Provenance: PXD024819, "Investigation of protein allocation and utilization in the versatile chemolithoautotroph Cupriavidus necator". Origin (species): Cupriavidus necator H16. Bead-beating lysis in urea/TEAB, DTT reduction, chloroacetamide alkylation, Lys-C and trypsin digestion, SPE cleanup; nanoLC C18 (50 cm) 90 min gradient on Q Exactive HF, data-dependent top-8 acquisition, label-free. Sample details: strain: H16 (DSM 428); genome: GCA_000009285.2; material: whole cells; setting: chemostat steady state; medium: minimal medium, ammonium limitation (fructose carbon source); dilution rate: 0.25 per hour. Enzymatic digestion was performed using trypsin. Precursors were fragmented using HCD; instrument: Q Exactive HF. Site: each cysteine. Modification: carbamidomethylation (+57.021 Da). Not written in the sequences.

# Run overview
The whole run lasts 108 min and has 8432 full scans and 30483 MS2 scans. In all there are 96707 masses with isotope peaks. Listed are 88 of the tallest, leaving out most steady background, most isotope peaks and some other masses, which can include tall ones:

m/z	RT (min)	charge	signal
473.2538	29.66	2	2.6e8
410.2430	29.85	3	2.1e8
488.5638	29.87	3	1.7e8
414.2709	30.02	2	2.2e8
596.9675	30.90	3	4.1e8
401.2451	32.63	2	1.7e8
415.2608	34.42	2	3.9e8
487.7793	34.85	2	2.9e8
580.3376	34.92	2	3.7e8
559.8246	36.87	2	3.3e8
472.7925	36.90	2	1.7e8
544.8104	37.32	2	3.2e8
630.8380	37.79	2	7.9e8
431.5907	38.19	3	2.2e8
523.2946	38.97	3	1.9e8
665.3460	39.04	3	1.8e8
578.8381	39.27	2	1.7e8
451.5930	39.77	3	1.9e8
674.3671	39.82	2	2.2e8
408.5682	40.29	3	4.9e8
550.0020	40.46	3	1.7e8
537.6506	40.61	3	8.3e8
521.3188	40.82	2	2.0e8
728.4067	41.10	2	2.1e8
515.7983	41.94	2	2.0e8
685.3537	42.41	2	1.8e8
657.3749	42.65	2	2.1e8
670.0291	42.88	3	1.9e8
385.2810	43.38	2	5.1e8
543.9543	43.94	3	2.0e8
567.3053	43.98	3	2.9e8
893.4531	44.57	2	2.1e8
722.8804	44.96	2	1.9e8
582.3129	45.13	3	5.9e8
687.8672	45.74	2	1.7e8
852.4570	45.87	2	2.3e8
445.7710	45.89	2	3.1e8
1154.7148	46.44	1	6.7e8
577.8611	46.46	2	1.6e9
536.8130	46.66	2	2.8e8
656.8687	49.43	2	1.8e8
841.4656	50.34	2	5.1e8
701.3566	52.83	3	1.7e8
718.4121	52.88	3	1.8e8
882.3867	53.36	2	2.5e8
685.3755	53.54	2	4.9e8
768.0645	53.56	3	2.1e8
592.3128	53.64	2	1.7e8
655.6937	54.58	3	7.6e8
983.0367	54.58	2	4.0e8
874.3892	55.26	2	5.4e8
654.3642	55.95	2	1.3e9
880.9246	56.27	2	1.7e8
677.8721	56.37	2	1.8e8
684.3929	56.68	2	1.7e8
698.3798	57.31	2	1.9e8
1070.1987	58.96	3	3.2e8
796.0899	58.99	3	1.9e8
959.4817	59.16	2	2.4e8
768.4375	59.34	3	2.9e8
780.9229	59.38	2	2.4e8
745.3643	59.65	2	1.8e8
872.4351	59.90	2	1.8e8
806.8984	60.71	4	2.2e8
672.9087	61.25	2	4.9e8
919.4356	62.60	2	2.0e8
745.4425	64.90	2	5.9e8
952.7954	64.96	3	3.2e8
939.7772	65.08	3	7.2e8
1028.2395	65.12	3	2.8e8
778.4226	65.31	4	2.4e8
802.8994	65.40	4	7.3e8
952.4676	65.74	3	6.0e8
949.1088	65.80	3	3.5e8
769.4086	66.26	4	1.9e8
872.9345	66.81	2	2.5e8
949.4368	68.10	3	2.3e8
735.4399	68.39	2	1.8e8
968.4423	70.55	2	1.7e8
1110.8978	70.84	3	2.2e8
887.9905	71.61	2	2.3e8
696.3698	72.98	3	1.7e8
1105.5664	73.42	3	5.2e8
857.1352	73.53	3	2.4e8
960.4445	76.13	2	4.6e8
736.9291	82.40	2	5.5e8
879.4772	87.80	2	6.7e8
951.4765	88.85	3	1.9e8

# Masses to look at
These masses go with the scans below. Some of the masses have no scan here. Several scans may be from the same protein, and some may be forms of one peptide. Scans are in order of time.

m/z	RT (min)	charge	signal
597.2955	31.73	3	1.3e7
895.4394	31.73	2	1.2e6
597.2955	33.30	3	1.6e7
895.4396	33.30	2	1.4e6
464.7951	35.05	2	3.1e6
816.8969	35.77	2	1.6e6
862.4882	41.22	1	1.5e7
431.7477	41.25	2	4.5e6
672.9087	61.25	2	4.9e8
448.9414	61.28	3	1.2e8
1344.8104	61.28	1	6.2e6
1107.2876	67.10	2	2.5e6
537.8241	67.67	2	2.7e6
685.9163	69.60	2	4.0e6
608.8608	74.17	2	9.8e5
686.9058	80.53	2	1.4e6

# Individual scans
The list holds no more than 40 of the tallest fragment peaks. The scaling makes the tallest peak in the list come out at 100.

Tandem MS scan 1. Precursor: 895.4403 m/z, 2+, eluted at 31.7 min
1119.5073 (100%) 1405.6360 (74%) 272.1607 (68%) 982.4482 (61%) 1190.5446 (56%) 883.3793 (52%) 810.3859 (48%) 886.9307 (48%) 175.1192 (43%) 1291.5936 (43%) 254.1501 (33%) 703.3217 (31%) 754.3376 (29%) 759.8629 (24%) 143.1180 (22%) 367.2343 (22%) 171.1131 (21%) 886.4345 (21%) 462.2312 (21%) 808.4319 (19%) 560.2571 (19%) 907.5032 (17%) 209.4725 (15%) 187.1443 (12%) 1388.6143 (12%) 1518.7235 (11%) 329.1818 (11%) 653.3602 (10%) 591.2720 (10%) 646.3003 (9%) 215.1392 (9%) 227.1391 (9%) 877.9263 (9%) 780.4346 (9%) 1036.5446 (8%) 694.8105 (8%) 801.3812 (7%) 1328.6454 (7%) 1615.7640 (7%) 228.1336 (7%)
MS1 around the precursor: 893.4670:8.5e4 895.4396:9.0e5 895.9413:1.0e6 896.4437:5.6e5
Peak annotations:
175.1192 → y1 +R
462.2312 → y4 +TAN[Deamidated]
591.2720 → y5 +E
754.3376 → y6 +Y
883.3793 → y7 +E
982.4482 → y8 +V
1119.5073 → y9 +H
560.2571 → y9²⁺
1190.5446 → y10 +A
1291.5936 → y11 +T
646.3003 → y11²⁺
1405.6360 → y12 +N
703.3217 → y12²⁺
1518.7235 → y13 +I
759.8629 → y13²⁺
810.3859 → y14²⁺ +T
171.1131 → b2 +GI
272.1607 → b3 +T
808.4319 → b8
907.5032 → b9 +V
1036.5446 → b10 +E
1328.6454 → b12 +YE
1615.7640 → b15 +TAN[Deamidated]
1388.6143 → y12-NH3
694.8105 → y12-NH3²⁺
801.3812 → y14-H2O²⁺
254.1501 → b3-H2O
367.2343 → b4-H2O
653.3602 → b7-H2O
143.1180 → a2
780.4346 → a8
886.4345 → prec-H2O²⁺
886.9307 → prec-NH3²⁺
187.1443 → int(IT-CO)
215.1392 → int(IT)
228.1336 → int(IN)
329.1818 → int(TIN)
Possible sequences:
- GITINTAHVEYETAN[Deamidated]R (0.98)
From: Elongation factor Tu (tuf1, Q0K5Z9)

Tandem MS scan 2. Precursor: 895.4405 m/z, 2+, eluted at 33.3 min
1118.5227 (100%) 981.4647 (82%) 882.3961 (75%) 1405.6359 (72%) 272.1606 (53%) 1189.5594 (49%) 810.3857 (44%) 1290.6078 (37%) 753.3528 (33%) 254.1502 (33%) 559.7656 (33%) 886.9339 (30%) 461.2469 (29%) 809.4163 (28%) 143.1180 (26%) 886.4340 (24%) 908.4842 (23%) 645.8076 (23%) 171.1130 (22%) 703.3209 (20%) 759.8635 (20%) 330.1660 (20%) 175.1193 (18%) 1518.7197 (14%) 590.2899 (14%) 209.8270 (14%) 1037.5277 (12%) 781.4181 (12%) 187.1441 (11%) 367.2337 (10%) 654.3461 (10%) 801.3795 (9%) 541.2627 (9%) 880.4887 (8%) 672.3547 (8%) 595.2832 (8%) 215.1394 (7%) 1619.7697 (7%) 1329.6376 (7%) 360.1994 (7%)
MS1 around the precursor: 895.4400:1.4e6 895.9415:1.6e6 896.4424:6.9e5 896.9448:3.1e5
Same precursor as scan 1, but 2 min later. A modification may sit on another residue here, which would move the fragments between the two sites. Shared peaks include that scan's b2, b3, y1, y12, y12²⁺, y13, y13²⁺ and y14²⁺.
Peak annotations:
175.1193 → y1 +R
360.1994 → y3 +AN
461.2469 → y4 +T
590.2899 → y5 +E
753.3528 → y6 +Y
882.3961 → y7 +E
981.4647 → y8 +V
1118.5227 → y9 +H
559.7656 → y9²⁺
1189.5594 → y10 +A
595.2832 → y10²⁺
1290.6078 → y11 +T
645.8076 → y11²⁺
1405.6359 → y12 +N[Deamidated]
703.3209 → y12²⁺
1518.7197 → y13 +I
759.8635 → y13²⁺
1619.7697 → y14 +T
810.3857 → y14²⁺
171.1130 → b2 +GI
272.1606 → b3 +T
672.3547 → b7
809.4163 → b8 +H
908.4842 → b9 +V
1037.5277 → b10 +E
1329.6376 → b12 +YE
801.3795 → y14-H2O²⁺
254.1502 → b3-H2O
367.2337 → b4-H2O
654.3461 → b7-H2O
143.1180 → a2
781.4181 → a8
880.4887 → a9
886.4340 → prec-H2O²⁺
886.9339 → prec-NH3²⁺
187.1441 → int(IT-CO)
215.1394 → int(IT)
330.1660 → int(TIN[Deamidated])
Possible sequences:
- GITIN[Deamidated]TAHVEYETANR (0.99)
From: Elongation factor Tu (tuf1, Q0K5Z9)

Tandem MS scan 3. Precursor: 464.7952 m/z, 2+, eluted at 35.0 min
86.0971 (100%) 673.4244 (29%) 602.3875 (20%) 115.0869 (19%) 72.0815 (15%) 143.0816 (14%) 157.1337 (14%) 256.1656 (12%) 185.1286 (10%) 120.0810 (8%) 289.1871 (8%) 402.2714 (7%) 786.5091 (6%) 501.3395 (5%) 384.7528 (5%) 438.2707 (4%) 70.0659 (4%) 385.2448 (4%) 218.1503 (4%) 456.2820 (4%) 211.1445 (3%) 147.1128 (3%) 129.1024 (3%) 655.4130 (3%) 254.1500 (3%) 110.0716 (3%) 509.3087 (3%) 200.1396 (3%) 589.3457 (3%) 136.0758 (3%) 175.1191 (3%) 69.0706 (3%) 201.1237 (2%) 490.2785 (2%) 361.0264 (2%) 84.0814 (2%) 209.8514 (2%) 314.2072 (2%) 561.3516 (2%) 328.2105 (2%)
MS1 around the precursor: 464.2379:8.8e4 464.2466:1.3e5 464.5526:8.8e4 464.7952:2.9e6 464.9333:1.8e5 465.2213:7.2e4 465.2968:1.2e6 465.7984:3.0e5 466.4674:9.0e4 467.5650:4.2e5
Peak annotations:
147.1128 → y1 +K
218.1503 → y2 +A
289.1871 → y3 +A
402.2714 → y4 +L
501.3395 → y5 +V
602.3875 → y6 +T
673.4244 → y7 +A
786.5091 → y8 +I
143.0816 → b2 +AA
256.1656 → b3 +I
129.1024 → y1-H2O
200.1396 → y2-H2O
201.1237 → y2-NH3
385.2448 → y4-NH3
655.4130 → y7-H2O
328.2105 → y7-H2O²⁺
384.7528 → y8-H2O²⁺
509.3087 → b6-H2O
115.0869 → a2
456.2820 → prec-NH3²⁺
157.1337 → int(AI-CO)
185.1286 → int(AI)
314.2072 → int(TVL)
72.0815 → immonium V
84.0814 → immonium K-NH3
86.0971 → immonium L/I
Possible sequences:
- AAIATVLAAK (0.99)
From: Elongation factor Tu (tuf1, Q0K5Z9)

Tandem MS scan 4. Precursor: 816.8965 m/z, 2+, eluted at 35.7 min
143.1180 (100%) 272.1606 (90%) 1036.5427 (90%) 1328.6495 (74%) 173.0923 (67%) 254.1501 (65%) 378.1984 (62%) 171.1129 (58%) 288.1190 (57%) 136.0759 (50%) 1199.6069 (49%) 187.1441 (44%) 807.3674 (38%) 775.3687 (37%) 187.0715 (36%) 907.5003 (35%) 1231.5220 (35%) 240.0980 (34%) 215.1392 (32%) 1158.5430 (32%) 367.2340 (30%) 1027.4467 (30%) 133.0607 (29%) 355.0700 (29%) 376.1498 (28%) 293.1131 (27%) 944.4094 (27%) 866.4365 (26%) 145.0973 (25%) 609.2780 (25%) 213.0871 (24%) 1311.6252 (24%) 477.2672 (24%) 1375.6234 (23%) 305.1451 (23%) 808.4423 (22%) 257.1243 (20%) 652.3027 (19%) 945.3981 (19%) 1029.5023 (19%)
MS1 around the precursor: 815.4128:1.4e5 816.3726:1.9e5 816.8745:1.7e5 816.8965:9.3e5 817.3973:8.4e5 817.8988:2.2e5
Compared with scan 1, this peptide measures about 157.09 Da lighter. The peaks in common include scan 1's b2, b3, b9, b10 and b12. Moved by the same mass: that scan's y4 to 305.1451 (y3 here).
Peak annotations:
133.0607 → y1 +N
305.1451 → y3 +TA
171.1129 → b2 +GI
272.1606 → b3 +T
907.5003 → b9
1036.5427 → b10 +E
1199.6069 → b11 +Y
1328.6495 → b12 +E
187.0715 → y2-NH3
288.1190 → y3-NH3
944.4094 → y8-H2O
945.3981 → y8-NH3
1231.5220 → y11-NH3
254.1501 → b3-H2O
367.2340 → b4-H2O
1311.6252 → b12-NH3
143.1180 → a2
145.0973 → int(TA-CO)
173.0923 → int(TA)
187.1441 → int(IT-CO)
215.1392 → int(IT)
293.1131 → int(EY)
136.0759 → immonium Y
Possible sequences:
- GITINTAHVEYETAN (0.99)
From: Elongation factor Tu (tuf1, Q0K5Z9)

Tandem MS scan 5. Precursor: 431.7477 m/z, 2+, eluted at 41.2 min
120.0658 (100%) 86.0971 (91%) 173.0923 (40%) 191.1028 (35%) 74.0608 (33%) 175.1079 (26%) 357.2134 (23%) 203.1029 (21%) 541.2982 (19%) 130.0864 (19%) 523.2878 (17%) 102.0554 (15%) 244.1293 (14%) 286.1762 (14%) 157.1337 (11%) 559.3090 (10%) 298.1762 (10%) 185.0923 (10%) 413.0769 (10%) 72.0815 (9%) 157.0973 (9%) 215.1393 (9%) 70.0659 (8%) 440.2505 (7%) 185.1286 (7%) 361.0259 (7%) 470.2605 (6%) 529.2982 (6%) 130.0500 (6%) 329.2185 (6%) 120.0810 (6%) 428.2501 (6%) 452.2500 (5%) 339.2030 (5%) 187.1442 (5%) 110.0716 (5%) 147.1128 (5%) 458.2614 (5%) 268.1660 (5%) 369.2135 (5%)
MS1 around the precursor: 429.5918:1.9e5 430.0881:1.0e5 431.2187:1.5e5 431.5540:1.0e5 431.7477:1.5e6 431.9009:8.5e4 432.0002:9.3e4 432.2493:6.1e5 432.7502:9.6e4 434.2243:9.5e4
Peak annotations:
120.0658 → y1 +T
191.1028 → y2 +A
203.1029 → b2 +TT
559.3090 → b6
102.0554 → y1-H2O
173.0923 → y2-H2O
286.1762 → y3-H2O
357.2134 → y4-H2O
428.2501 → y5-H2O
529.2982 → y6-H2O
185.0923 → b2-H2O
298.1762 → b3-H2O
470.2605 → b5-H2O
541.2982 → b6-H2O
74.0608 → a1
175.1079 → a2
157.1337 → int(AI-CO)
185.1286 → int(AI)
187.1442 → int(TL-CO)
215.1393 → int(TL)
244.1293 → int(TAA)
86.0971 → immonium L/I
Possible sequences:
- TTLTAAIAT (0.99)
From: Elongation factor Tu (tuf1, Q0K5Z9)

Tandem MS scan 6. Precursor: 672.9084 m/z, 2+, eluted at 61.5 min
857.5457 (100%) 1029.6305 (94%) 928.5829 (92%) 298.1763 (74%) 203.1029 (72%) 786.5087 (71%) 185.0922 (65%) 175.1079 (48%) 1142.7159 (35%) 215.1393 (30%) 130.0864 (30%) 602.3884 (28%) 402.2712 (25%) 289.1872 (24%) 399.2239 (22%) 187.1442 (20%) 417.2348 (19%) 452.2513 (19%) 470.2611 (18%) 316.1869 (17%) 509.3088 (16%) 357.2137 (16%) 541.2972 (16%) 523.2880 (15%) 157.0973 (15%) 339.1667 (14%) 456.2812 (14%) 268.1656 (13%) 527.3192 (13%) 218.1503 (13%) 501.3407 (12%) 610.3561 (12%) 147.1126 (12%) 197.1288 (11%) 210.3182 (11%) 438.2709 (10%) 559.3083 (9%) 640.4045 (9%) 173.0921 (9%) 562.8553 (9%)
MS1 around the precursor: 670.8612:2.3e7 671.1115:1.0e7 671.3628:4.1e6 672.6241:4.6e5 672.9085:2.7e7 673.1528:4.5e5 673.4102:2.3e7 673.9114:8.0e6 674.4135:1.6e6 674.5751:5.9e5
Relative to scan 3, this peptide measures about 416.23 Da heavier. Recurring here: that scan's y1, y2, y3, y4, y5, y6 and y8. Moved by the same mass: that scan's b2 to 559.3083 (b6 here).
Peak annotations:
147.1126 → y1 +K
218.1503 → y2 +A
289.1872 → y3 +A
402.2712 → y4 +L
501.3407 → y5 +V
602.3884 → y6 +T
786.5087 → y8 +IA
857.5457 → y9 +A
928.5829 → y10 +A
1029.6305 → y11 +T
1142.7159 → y12 +L
203.1029 → b2 +TT
316.1869 → b3 +L
417.2348 → b4 +T
559.3083 → b6 +AA
130.0864 → y1-NH3
456.2812 → y10-NH3²⁺
562.8553 → y12-H2O²⁺
185.0922 → b2-H2O
298.1763 → b3-H2O
399.2239 → b4-H2O
470.2611 → b5-H2O
541.2972 → b6-H2O
175.1079 → a2
173.0921 → int(TA)
187.1442 → int(TL-CO)
197.1288 → int(TL-H2O)
215.1393 → int(TL)
357.2137 → int(LTAA)
Possible sequences:
- TTLTAAIATVLAAK (0.99)
From: Elongation factor Tu (tuf1, Q0K5Z9)

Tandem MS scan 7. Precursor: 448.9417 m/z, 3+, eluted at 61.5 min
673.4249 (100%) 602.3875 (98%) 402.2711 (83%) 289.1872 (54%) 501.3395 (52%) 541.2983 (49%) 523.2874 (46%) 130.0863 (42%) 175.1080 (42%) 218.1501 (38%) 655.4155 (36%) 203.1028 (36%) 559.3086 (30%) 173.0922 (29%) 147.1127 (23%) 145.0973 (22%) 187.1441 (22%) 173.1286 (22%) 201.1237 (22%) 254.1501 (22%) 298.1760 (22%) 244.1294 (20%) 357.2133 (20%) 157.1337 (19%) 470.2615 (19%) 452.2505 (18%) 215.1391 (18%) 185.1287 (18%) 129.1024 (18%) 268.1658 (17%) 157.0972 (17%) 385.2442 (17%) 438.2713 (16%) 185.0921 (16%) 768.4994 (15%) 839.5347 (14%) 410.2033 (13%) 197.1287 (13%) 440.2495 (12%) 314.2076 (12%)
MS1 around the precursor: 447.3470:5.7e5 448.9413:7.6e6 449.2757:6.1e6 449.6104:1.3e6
Same neutral mass as scan 6, at another charge and at about the same time. The peaks in common include scan 6's b2, b6, y1, y2, y3, y4, y5 and y6.
Peak annotations:
147.1127 → y1 +K
218.1501 → y2 +A
289.1872 → y3 +A
145.0973 → y3²⁺
402.2711 → y4 +L
501.3395 → y5 +V
602.3875 → y6 +T
673.4249 → y7 +A
203.1028 → b2 +TT
559.3086 → b6
129.1024 → y1-H2O
130.0863 → y1-NH3
201.1237 → y2-NH3
385.2442 → y4-NH3
655.4155 → y7-H2O
768.4994 → y8-H2O
839.5347 → y9-H2O
185.0921 → b2-H2O
298.1760 → b3-H2O
470.2615 → b5-H2O
541.2983 → b6-H2O
175.1080 → a2
157.1337 → int(AI-CO)
173.0922 → int(TA)
185.1287 → int(AI)
187.1441 → int(TL-CO)
197.1287 → int(TL-H2O)
215.1391 → int(TL)
244.1294 → int(TAA)
314.2076 → int(TVL)
357.2133 → int(LTAA)
Possible sequences:
- TTLTAAIATVLAAK (0.99)
From: Elongation factor Tu (tuf1, Q0K5Z9)

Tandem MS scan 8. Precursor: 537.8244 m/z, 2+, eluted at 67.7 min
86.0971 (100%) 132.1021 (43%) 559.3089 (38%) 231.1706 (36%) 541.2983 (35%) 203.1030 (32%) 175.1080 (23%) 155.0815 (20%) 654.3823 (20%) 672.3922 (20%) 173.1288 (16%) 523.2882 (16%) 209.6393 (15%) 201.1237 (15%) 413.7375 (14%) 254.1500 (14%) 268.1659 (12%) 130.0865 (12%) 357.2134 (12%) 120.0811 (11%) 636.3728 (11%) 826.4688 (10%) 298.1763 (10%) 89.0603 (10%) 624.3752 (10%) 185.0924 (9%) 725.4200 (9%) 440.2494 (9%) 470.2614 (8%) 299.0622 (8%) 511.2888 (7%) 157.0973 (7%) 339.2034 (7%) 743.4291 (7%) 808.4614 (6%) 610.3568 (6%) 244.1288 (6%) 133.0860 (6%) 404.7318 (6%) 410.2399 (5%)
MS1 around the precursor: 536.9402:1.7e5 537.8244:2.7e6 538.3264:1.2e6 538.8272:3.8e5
Compared with scan 6, this peptide measures about 270.17 Da lighter. The peaks in common include that scan's b2 and b6. Shifted by that mass: that scan's y4 to 132.1021 (y1 here), y5 to 231.1706 (y2 here).
Peak annotations:
132.1021 → y1 +L
231.1706 → y2 +V
203.1030 → b2 +TT
559.3089 → b6
672.3922 → b7 +I
743.4291 → b8 +A
185.0924 → b2-H2O
298.1763 → b3-H2O
470.2614 → b5-H2O
541.2983 → b6-H2O
654.3823 → b7-H2O
725.4200 → b8-H2O
826.4688 → b9-H2O
175.1080 → a2
173.1288 → int(TV-CO)
201.1237 → int(TV)
244.1288 → int(TAA)
357.2134 → int(LTAA)
86.0971 → immonium L/I
Possible sequences:
- TTLTAAIATVL (0.99)
From: Elongation factor Tu (tuf1, Q0K5Z9)

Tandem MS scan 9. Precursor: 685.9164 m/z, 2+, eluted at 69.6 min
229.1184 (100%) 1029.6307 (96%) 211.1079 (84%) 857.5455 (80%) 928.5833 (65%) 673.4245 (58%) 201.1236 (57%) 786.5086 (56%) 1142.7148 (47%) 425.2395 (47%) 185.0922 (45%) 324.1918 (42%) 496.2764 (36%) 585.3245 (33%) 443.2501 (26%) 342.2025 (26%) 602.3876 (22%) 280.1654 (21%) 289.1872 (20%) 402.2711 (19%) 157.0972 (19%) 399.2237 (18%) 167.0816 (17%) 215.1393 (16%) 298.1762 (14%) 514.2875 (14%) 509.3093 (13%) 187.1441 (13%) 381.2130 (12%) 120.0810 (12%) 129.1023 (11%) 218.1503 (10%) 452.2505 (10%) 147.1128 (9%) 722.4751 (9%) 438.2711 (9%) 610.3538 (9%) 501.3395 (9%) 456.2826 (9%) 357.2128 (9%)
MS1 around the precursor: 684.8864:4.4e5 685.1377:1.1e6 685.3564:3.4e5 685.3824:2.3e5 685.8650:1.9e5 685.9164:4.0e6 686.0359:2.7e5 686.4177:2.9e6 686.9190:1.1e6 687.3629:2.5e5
Compared with scan 7, the neutral mass is about 26.01 Da heavier. Recurring here: scan 7's y1, y2, y3, y4, y5, y6 and y7. Moved by the same mass: that scan's b2 to 229.1184, b6 to 585.3245.
Peak annotations:
147.1128 → y1 +K
218.1503 → y2 +A
289.1872 → y3 +A
402.2711 → y4 +L
501.3395 → y5 +V
602.3876 → y6 +T
673.4245 → y7 +A
786.5086 → y8 +I
857.5455 → y9 +A
928.5833 → y10 +A
1029.6307 → y11 +T
1142.7148 → y12 +L
229.1184 → b2 +[Delta:H(2)C(2)]-TT
342.2025 → b3 +L
443.2501 → b4 +T
514.2875 → b5 +A
585.3245 → b6 +A
129.1023 → y1-H2O
456.2826 → y10-NH3²⁺
211.1079 → b2-H2O
324.1918 → b3-H2O
425.2395 → b4-H2O
496.2764 → b5-H2O
201.1236 → a2
187.1441 → int(TL-CO)
215.1393 → int(TL)
357.2128 → int(LTAA)
Possible sequences:
- [Delta:H(2)C(2)]-TTLTAAIATVLAAK (0.90)
From: Elongation factor Tu (tuf1, Q0K5Z9)

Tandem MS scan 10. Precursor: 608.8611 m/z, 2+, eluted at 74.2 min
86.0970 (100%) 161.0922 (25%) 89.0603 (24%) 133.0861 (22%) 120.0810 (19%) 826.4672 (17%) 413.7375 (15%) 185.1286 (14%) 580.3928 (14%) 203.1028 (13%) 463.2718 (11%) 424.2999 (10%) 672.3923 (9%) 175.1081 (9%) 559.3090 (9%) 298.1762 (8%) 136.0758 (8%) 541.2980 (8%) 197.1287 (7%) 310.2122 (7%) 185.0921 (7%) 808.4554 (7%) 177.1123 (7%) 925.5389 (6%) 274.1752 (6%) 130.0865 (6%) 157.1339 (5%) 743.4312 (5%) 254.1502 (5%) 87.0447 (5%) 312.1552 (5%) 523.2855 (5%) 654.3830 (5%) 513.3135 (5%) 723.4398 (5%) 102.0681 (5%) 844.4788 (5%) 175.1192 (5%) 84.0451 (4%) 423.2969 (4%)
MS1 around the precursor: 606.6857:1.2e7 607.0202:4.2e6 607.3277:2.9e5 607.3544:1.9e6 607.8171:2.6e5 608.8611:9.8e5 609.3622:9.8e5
Compared with scan 6, the neutral mass is about 128.09 Da lighter. The peaks in common include that scan's b2 and b6. Moved by the same mass: that scan's y3 to 161.0922 (y2 here), y4 to 274.1752 (y3 here).
Peak annotations:
161.0922 → y2 +AA
274.1752 → y3 +L
203.1028 → b2 +TT
559.3090 → b6
672.3923 → b7 +I
743.4312 → b8 +A
844.4788 → b9 +T
185.0921 → b2-H2O
298.1762 → b3-H2O
541.2980 → b6-H2O
654.3830 → b7-H2O
826.4672 → b9-H2O
925.5389 → b10-H2O
175.1081 → a2
157.1339 → int(AI-CO)
185.1286 → int(AI)
86.0970 → immonium L/I
Possible sequences:
- TTLTAAIATVLAA (0.99)
From: Elongation factor Tu (tuf1, Q0K5Z9)

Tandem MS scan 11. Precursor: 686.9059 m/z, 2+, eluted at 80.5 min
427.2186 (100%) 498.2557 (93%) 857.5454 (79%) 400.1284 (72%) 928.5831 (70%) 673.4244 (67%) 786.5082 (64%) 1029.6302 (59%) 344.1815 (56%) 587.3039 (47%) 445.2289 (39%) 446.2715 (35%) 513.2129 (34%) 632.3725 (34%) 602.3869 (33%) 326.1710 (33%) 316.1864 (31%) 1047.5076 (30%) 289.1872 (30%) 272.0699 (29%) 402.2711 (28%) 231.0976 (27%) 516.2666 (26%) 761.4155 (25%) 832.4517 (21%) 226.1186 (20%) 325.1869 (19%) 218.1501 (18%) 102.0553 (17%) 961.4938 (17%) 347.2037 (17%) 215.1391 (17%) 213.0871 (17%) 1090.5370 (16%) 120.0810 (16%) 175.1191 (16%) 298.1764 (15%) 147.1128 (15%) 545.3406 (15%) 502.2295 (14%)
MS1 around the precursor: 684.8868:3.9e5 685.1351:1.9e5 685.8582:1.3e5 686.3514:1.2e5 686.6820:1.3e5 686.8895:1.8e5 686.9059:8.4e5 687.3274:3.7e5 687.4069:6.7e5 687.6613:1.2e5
Compared with scan 7, this peptide measures about 27.99 Da heavier. Shared peaks include that scan's y1, y2, y3, y4, y6 and y7. Moved by the same mass: that scan's b2 to 231.0976, b6 to 587.3039.
Peak annotations:
147.1128 → y1 +K
218.1501 → y2 +A
289.1872 → y3 +A
402.2711 → y4 +L
602.3869 → y6 +TV
673.4244 → y7 +A
786.5082 → y8 +I
857.5454 → y9 +A
928.5831 → y10 +A
1029.6302 → y11 +T
231.0976 → b2 +[Formyl]-TT
344.1815 → b3 +L
445.2289 → b4 +T
516.2666 → b5 +A
587.3039 → b6 +A
213.0871 → b2-H2O
326.1710 → b3-H2O
427.2186 → b4-H2O
498.2557 → b5-H2O
102.0553 → a1
316.1864 → a3
215.1391 → int(TL)
Possible sequences:
- [Formyl]-TTLTAAIATVLAAK (0.90)
From: Elongation factor Tu (tuf1, Q0K5Z9)

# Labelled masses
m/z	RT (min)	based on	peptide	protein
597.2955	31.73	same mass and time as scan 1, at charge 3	GITINTAHVEYETAN[Deamidated]R	tuf1
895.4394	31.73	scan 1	GITINTAHVEYETAN[Deamidated]R	tuf1
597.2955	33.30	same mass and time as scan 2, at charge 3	GITIN[Deamidated]TAHVEYETANR	tuf1
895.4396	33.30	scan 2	GITIN[Deamidated]TAHVEYETANR	tuf1
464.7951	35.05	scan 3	AAIATVLAAK	tuf1
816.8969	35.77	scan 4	GITINTAHVEYETAN	tuf1
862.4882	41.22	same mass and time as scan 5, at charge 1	TTLTAAIAT	tuf1
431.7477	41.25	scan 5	TTLTAAIAT	tuf1
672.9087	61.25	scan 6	TTLTAAIATVLAAK	tuf1
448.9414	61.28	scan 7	TTLTAAIATVLAAK	tuf1
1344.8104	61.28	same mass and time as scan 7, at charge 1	TTLTAAIATVLAAK	tuf1
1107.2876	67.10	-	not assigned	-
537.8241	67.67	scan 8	TTLTAAIATVL	tuf1
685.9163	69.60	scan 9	[Delta:H(2)C(2)]-TTLTAAIATVLAAK	tuf1
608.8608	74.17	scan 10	TTLTAAIATVLAA	tuf1
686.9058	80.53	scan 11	[Formyl]-TTLTAAIATVLAAK	tuf1

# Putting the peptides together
- Scans 1, 2, 3, 4, 5, 6, 7, 8, 9, 10 and 11: 7 peptides of Elongation factor Tu (tuf1, Q0K5Z9). These scans cover residues 26-39 and 60-75 of its 396 residues.